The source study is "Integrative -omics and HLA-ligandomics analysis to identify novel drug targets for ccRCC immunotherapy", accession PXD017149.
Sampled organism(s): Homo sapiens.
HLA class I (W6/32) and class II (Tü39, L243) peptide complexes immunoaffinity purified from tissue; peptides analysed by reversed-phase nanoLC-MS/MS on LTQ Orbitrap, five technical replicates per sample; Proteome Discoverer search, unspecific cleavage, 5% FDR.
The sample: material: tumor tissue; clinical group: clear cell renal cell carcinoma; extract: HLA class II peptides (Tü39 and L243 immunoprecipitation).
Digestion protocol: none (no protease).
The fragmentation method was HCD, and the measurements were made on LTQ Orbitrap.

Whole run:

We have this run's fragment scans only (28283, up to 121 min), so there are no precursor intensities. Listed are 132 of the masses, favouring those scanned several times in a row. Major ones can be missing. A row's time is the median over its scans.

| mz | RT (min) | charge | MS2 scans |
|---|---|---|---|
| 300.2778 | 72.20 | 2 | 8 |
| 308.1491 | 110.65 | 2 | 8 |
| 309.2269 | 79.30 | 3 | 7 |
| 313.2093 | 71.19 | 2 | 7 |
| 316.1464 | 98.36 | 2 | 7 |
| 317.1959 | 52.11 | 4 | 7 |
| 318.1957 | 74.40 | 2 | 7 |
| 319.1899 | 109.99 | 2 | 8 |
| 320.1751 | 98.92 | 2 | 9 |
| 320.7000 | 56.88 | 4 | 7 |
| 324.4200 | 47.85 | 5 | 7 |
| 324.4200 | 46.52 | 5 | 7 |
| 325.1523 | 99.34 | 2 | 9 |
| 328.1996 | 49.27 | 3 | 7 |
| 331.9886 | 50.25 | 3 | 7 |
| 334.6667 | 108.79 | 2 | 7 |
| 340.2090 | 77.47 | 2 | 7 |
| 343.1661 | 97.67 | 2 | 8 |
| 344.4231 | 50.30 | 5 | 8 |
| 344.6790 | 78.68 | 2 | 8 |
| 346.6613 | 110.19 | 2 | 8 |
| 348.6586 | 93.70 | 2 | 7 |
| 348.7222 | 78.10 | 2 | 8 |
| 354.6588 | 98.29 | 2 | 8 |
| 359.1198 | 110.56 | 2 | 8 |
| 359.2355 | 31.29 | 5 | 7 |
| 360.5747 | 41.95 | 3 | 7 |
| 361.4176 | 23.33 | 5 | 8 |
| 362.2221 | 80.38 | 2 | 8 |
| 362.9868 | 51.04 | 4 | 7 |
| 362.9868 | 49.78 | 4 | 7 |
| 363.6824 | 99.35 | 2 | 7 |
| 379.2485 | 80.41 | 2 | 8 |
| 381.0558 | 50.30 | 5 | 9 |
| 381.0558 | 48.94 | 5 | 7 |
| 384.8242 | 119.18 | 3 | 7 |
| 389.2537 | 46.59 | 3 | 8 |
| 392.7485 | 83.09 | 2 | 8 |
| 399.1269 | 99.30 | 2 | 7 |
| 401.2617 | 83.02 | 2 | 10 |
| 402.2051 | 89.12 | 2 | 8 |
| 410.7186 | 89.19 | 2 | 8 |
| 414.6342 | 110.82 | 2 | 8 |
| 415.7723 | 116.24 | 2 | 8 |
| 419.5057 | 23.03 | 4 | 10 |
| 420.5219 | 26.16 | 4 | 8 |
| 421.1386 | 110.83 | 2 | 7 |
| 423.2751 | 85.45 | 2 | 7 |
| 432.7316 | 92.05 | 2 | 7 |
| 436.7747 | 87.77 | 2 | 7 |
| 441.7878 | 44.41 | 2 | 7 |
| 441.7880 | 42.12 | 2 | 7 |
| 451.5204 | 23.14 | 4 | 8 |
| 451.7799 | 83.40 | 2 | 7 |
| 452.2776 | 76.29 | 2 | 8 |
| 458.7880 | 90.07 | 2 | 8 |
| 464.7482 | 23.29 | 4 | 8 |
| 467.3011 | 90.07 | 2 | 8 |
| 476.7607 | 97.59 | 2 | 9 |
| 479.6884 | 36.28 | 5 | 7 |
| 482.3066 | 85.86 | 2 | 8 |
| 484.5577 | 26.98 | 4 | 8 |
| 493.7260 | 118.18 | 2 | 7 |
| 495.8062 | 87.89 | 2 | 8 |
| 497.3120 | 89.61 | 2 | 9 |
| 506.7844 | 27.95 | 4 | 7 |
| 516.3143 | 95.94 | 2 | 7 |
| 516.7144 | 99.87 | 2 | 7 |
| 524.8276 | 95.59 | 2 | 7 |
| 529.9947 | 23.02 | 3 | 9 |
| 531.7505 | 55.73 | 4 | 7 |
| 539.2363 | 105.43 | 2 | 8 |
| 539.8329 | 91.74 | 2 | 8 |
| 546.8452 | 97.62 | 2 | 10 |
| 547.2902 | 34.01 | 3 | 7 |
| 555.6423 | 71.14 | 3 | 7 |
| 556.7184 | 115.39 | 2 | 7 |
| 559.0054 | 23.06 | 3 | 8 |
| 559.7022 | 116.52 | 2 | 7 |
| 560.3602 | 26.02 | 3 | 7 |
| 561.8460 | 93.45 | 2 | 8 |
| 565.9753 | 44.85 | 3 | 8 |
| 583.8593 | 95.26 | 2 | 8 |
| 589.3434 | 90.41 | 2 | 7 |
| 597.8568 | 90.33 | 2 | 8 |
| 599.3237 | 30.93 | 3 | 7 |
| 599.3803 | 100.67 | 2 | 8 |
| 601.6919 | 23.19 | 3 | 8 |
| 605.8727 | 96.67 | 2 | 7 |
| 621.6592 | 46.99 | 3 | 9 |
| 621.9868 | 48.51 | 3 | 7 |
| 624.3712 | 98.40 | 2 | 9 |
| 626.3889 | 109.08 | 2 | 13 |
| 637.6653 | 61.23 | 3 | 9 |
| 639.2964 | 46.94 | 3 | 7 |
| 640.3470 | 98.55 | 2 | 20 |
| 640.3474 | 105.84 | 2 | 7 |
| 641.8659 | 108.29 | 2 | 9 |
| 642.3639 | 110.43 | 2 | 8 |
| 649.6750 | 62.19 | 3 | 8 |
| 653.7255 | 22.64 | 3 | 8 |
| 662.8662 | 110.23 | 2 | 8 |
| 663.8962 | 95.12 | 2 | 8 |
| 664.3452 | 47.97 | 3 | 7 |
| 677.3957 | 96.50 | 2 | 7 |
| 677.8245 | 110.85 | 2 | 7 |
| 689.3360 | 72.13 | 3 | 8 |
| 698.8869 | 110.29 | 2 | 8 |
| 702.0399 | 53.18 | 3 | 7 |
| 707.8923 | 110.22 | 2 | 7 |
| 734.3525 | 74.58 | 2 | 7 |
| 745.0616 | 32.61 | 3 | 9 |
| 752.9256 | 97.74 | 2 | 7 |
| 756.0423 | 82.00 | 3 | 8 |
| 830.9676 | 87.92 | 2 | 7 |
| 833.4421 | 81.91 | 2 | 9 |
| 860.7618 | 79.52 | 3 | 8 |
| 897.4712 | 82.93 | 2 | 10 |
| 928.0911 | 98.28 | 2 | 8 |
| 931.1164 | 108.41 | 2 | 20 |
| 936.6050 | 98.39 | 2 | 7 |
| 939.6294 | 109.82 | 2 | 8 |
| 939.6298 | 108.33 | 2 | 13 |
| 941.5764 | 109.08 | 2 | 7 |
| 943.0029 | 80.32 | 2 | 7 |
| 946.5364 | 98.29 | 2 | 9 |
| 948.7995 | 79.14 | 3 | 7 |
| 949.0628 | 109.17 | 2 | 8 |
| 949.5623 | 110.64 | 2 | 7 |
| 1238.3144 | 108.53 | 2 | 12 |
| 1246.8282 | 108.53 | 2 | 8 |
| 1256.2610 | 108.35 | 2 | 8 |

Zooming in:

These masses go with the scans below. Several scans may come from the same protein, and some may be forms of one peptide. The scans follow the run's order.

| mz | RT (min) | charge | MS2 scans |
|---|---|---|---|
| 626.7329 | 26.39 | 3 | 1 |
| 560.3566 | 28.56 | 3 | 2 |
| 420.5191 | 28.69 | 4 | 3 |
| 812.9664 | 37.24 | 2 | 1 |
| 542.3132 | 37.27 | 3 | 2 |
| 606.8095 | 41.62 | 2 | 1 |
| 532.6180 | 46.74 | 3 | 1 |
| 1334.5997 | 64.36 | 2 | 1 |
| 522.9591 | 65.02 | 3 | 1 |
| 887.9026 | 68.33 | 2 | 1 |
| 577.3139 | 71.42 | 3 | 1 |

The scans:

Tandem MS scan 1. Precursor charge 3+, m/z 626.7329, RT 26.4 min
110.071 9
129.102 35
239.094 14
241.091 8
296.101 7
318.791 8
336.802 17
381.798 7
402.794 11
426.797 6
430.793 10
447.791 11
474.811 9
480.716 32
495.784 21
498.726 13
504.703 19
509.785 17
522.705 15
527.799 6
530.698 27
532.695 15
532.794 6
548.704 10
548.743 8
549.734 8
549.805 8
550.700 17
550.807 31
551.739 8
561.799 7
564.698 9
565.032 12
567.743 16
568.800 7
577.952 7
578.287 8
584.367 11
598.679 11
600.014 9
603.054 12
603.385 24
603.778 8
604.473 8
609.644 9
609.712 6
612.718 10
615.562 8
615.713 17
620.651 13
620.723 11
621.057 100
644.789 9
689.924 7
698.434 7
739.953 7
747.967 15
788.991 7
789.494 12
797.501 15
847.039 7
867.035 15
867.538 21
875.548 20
Peak annotations: 620.723 (p-H2O+++), 621.057 (p-NH3+++), 689.924 (y(12)-NH3++), 698.434 (y(12)++), 747.967 (y(13)++), 788.991 (y(14)-NH3++), 789.494 (y(14)-NH3++ 13C), 797.501 (y(14)++), 847.039 (y(15)++), 867.035 (y(16)-NH3++), 867.538 (y(16)-NH3++ 13C), 875.548 (y(16)++)
Assignment: KGVVVVIKRRSGQRKPA
Probability: 90%
Source protein: Large ribosomal subunit protein eL28 (RPL28, P46779)

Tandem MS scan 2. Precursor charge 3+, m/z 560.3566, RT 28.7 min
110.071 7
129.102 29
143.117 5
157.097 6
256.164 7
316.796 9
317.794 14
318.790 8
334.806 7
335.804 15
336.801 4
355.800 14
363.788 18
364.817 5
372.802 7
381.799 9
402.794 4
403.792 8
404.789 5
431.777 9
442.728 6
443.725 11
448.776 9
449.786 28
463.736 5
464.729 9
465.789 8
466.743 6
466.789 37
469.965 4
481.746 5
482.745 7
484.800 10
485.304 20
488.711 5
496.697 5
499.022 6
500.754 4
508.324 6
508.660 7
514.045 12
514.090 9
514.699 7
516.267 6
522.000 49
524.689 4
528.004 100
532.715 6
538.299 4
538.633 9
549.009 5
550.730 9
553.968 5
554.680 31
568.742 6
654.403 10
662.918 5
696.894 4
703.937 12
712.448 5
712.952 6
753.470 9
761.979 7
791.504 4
Peak annotations: 129.102 (a(2)), 157.097 (b(2)), 256.164 (b(3)), 508.324 (y(13)+++), 508.660 (y(13)+++ 13C), 554.680 (p-NH3+++), 654.403 (y(11)-NH3++), 662.918 (y(11)++), 703.937 (y(12)-NH3++), 712.448 (y(12)++), 712.952 (y(12)++ 13C), 753.470 (y(13)-NH3++), 761.979 (y(13)++)
Assignment: GVVVVIKRRSGQRKP
Probability: 60%
Other candidates: anything else [40%]
Source protein: Large ribosomal subunit protein eL28 (RPL28, P46779), if the peptide is right

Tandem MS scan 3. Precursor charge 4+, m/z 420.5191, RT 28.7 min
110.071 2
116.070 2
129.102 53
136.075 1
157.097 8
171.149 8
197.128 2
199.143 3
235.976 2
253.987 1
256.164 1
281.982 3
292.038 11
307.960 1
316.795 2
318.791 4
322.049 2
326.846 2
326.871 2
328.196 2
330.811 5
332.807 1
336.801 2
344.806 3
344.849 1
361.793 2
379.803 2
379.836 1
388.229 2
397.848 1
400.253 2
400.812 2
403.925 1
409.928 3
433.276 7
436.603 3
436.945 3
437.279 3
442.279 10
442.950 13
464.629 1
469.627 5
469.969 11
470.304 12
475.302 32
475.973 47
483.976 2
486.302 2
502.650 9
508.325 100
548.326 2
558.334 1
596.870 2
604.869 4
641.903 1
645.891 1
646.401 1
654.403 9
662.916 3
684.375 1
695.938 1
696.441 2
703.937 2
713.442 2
Peak annotations: 116.070 (y(1)), 129.102 (a(2)), 157.097 (b(2)), 171.149 (internal-VV-CO), 199.143 (internal-VV), 256.164 (b(3)), 442.279 (y(11)+++), 475.302 (y(12)+++), 508.325 (y(13)+++), 548.326 (y(9)-NH3++), 604.869 (y(10)-NH3++), 654.403 (y(11)-NH3++), 662.916 (y(11)++), 703.937 (y(12)-NH3++)
Assignment: GVVVVIKRRSGQRKP
Probability: 90%
Source protein: Large ribosomal subunit protein eL28 (RPL28, P46779)

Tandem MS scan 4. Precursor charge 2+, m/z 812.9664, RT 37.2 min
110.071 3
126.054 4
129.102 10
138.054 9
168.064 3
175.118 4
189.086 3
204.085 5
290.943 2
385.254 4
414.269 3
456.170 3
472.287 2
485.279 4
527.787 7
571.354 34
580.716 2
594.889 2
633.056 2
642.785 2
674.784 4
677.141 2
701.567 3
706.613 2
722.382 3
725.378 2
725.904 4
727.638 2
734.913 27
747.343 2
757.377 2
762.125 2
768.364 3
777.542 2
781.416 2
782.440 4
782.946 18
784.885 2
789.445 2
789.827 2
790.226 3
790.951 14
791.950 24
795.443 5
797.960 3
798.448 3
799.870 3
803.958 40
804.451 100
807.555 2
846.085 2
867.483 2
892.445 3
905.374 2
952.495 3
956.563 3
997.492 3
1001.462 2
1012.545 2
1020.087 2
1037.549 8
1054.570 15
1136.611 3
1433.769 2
Peak annotations: 175.118 (y(1)), 385.254 (y(3)), 472.287 (y(4)), 485.279 (b(5)), 527.787 (b(10)++), 571.354 (y(5)), 725.904 (b(14)++), 803.958 (p-H2O++), 804.451 (p-NH3++), 1037.549 (b(10)-NH3), 1054.570 (b(10)), 1136.611 (b(11)-NH3), 1433.769 (b(14)-NH3)
Assignment: AGTVRRQAVDVSPLR
Probability: 90%
Source protein: Small ribosomal subunit protein uS7 (RPS5, P46782)

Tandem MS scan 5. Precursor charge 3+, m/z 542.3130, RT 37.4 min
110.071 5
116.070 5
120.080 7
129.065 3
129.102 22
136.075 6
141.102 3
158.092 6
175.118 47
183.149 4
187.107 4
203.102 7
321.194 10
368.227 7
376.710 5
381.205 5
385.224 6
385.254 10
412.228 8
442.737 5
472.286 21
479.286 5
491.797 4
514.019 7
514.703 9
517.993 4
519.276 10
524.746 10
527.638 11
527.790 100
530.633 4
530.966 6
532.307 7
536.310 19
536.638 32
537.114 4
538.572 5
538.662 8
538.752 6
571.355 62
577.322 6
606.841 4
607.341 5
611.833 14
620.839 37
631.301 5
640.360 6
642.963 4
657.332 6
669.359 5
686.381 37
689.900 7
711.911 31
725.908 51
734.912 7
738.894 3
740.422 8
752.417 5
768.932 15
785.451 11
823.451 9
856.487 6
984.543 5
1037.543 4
Same neutral mass as scan 4, at another charge and at about the same time. The peaks in common include scan 4's b(10)++, b(14)++, y(1), y(3), y(4) and y(5).
Peak annotations: 129.065 (b(2)), 158.092 (y(1)-NH3), 175.118 (y(1)), 187.107 (internal-VS), 321.194 (b(6)++), 368.227 (y(3)-NH3), 376.710 (b(7)-NH3++), 385.224 (b(7)++), 385.254 (y(3)), 412.228 (b(8)-NH3++), 472.286 (y(4)), 519.276 (b(10)-NH3++), 527.790 (b(10)++), 536.310 (p-H2O+++), 536.638 (p-NH3+++), 571.355 (y(5)), 577.322 (b(11)++), 611.833 (b(12)-H2O++), 620.839 (b(12)++), 640.360 (y(11)-NH3++), 686.381 (y(6)), 689.900 (y(12)-NH3++), 725.908 (b(14)++), 740.422 (y(13)-NH3++), 752.417 (b(7)-NH3), 768.932 (y(14)-NH3++), 785.451 (y(7)), 823.451 (b(8)-NH3), 856.487 (y(8)), 984.543 (y(9)), 1037.543 (b(10)-NH3)
Assignment: AGTVRRQAVDVSPLR
Probability: 99%
Source protein: Small ribosomal subunit protein uS7 (RPS5, P46782)

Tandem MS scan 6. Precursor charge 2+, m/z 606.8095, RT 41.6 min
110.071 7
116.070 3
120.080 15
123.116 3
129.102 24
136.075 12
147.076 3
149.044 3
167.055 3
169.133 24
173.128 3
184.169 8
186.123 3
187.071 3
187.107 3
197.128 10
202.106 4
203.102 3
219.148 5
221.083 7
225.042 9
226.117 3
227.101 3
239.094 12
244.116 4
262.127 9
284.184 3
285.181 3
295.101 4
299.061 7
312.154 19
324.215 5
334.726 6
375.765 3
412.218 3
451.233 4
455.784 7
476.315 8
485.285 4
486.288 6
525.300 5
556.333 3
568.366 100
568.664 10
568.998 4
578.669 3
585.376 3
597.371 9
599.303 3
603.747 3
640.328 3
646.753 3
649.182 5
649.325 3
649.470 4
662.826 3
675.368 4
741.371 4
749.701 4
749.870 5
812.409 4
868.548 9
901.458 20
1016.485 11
Peak annotations: 169.133 (a(2)), 197.128 (b(2)), 312.154 (b(3)), 451.233 (y(9)++), 675.368 (y(7)), 901.458 (y(9)), 1016.485 (y(10))
Assignment: PVDPEGKITGEA
Probability: 90%
Source protein: Heterogeneous nuclear ribonucleoprotein F (HNRNPF, P52597)

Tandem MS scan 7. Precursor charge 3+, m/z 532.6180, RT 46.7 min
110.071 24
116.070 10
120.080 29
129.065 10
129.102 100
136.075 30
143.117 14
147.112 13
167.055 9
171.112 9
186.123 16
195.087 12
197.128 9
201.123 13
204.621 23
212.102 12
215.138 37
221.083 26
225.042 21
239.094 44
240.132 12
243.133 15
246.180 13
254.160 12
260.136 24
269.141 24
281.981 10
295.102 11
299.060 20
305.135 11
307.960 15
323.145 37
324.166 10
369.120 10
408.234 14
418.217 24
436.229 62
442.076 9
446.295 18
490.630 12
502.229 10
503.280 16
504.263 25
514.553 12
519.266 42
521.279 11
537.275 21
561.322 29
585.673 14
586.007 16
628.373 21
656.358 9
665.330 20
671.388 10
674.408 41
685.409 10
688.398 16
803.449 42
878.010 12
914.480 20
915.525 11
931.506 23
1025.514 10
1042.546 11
Peak annotations: 110.071 (imm H), 129.102 (y(1)-H2O), 147.112 (y(1)), 195.087 (b(2)), 201.123 (internal-TV), 215.138 (y(4)-NH3++), 243.133 (internal-EL), 246.180 (y(2)), 260.136 (b(5)-H2O++), 269.141 (b(5)++), 305.135 (b(3)-H2O), 323.145 (b(3)), 324.166 (b(6)-H2O++), 408.234 (a(4)), 418.217 (b(4)-H2O), 436.229 (b(4)), 446.295 (y(4)), 519.266 (b(5)-H2O), 521.279 (y(9)-H2O++), 537.275 (b(5)), 561.322 (y(5)), 665.330 (b(6)), 674.408 (y(6)), 803.449 (y(7)), 914.480 (y(8)-NH3), 931.506 (y(8)), 1042.546 (y(9)-NH3)
Assignment: HGQITQQELDTVVK
Probability: 99%
Source protein: Protein ERGIC-53 (LMAN1, P49257)

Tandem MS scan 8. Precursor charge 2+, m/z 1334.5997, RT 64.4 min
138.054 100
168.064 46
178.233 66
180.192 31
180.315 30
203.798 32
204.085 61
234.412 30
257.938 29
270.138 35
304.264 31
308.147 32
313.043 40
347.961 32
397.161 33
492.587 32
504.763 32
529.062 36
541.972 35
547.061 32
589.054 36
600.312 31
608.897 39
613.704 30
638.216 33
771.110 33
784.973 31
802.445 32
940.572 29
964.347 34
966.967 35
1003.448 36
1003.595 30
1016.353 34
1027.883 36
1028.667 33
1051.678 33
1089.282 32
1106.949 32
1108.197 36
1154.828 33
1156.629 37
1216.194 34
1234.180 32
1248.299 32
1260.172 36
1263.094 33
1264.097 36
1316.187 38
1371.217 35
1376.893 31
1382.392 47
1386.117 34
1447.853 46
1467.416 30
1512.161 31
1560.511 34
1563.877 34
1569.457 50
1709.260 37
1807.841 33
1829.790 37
Peak annotations: -
Assignment: unidentified

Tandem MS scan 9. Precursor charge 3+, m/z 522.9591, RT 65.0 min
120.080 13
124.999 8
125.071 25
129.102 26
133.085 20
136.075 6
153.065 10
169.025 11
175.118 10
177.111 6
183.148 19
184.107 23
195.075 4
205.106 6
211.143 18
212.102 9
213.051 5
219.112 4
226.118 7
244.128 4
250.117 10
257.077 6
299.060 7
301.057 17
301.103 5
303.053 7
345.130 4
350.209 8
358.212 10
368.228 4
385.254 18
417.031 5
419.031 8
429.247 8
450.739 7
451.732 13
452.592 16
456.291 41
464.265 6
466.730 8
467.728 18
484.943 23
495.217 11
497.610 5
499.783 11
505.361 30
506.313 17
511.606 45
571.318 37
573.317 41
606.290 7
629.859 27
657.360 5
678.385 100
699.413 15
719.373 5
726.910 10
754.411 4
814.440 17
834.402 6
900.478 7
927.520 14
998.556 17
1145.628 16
Peak annotations: 120.080 (imm F), 175.118 (y(1)), 183.148 (internal-PL-CO), 184.107 (a(2)), 195.075 (b(2)-NH3), 211.143 (internal-PL), 212.102 (b(2)), 219.112 (internal-FA), 244.128 (internal-DK), 350.209 (y(6)++), 358.212 (internal-PLF), 368.228 (y(3)-NH3), 385.254 (y(3)), 429.247 (internal-PLFA), 452.592 (y(12)+++), 456.291 (y(4)), 464.265 (y(8)++), 484.943 (y(13)+++), 499.783 (y(9)++), 571.318 (y(5)), 573.317 (y(10)++), 629.859 (y(11)++), 657.360 (internal-PLFALD), 678.385 (y(12)++), 699.413 (y(6)), 726.910 (y(13)++), 814.440 (y(7)), 927.520 (y(8)), 998.556 (y(9)), 1145.628 (y(10))
Assignment: NPPLFALDKDAPLR
Probability: 99%
Source protein: Calsyntenin-3 (CLSTN3, Q9BQT9)

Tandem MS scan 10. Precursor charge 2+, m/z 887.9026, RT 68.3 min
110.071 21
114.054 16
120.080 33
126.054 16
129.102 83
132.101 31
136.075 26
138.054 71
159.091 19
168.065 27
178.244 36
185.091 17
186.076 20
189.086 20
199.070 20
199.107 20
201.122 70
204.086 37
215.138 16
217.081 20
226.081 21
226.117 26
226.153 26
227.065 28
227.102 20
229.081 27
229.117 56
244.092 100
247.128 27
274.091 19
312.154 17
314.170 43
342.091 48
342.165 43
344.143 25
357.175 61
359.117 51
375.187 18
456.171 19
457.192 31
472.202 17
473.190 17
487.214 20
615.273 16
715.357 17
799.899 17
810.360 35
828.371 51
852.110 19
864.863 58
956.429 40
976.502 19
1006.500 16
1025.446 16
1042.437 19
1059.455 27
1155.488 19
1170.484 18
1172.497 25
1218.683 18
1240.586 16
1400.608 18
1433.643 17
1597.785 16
Peak annotations: 114.054 (b(1)), 132.101 (y(1)), 229.081 (b(2)), 229.117 (y(2)-H2O), 247.128 (y(2)), 314.170 (a(3)), 342.165 (b(3)), 344.143 (internal-DID), 357.175 (y(3)-H2O), 359.117 (internal-DQD), 375.187 (y(3)), 457.192 (b(4)), 472.202 (y(4)-H2O), 473.190 (y(4)-NH3), 487.214 (internal-DNKE), 810.360 (b(7)-H2O), 828.371 (b(7)), 956.429 (b(8)), 1025.446 (b(9)-H2O), 1172.497 (b(10)), 1400.608 (b(12)), 1433.643 (y(12))
Assignment: [Acetyl]-ADIDNKEQSELDQDL
Probability: 99%
Source protein: Nucleosome assembly protein 1-like 1 (NAP1L1, P55209)

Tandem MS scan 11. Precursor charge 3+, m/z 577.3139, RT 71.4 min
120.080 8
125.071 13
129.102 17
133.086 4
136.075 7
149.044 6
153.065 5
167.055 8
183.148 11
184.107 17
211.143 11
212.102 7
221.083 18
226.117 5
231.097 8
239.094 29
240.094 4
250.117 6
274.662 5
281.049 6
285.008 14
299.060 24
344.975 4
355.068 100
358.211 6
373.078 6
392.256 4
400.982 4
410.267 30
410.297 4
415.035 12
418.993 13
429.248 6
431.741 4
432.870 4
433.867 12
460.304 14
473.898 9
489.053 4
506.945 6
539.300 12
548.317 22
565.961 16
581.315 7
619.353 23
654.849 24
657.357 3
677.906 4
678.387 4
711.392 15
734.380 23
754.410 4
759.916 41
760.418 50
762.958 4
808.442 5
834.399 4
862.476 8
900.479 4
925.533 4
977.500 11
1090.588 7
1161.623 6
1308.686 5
Relative to scan 9, this peptide measures about 163.06 Da heavier. Shared peaks include that scan's b(2). Shifted by that mass, divided by the ion's charge: scan 9's y(3) to 548.317 (y(4) here), y(4) to 619.353 (y(5) here), y(5) to 734.380 (y(6) here), y(6) to 862.476 (y(7) here), y(6)++ to 431.741 (y(7)++ here).
Peak annotations: 120.080 (imm F), 136.075 (imm Y), 184.107 (a(2)), 212.102 (b(2)), 274.662 (y(4)++), 358.211 (internal-PLF), 429.248 (internal-PLFA), 431.741 (y(7)++), 506.945 (y(13)+++), 539.300 (y(14)+++), 548.317 (y(4)), 581.315 (y(10)++), 619.353 (y(5)), 654.849 (y(11)++), 657.357 (internal-PLFALD), 711.392 (y(12)++), 734.380 (y(6)), 759.916 (y(13)++), 760.418 (y(13)++ 13C), 808.442 (y(14)++), 862.476 (y(7)), 977.500 (y(8)), 1090.588 (y(9)), 1161.623 (y(10)), 1308.686 (y(11))
Assignment: NPPLFALDKDAPLRY
Probability: 99%
Source protein: Calsyntenin-3 (CLSTN3, Q9BQT9)

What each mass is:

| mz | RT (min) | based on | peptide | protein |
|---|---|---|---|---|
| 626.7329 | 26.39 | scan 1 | KGVVVVIKRRSGQRKPA | RPL28 |
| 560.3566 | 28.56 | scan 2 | GVVVVIKRRSGQRKP (uncertain) | RPL28, if the peptide is right |
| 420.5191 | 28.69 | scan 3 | GVVVVIKRRSGQRKP | RPL28 |
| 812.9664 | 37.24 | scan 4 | AGTVRRQAVDVSPLR | RPS5 |
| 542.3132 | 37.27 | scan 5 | AGTVRRQAVDVSPLR | RPS5 |
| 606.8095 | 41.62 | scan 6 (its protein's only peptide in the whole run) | PVDPEGKITGEA | HNRNPF (rests on one peptide) |
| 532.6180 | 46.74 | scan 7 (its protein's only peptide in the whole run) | HGQITQQELDTVVK | LMAN1 (rests on one peptide) |
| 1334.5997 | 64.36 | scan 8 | unknown | - |
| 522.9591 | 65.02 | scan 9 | NPPLFALDKDAPLR | CLSTN3 |
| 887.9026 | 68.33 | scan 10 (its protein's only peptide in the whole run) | [Acetyl]-ADIDNKEQSELDQDL | NAP1L1 (rests on one peptide) |
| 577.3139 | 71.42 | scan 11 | NPPLFALDKDAPLRY | CLSTN3 |

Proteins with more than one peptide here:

- Scans 1 and 3: 2 peptides of Large ribosomal subunit protein eL28 (RPL28, P46779). These scans cover residues 58-74 of its 137 residues. Scan 2 may belong here too.
- Scans 9 and 11: 2 peptides of Calsyntenin-3 (CLSTN3, Q9BQT9). These scans cover residues 47-61 of its 956 residues.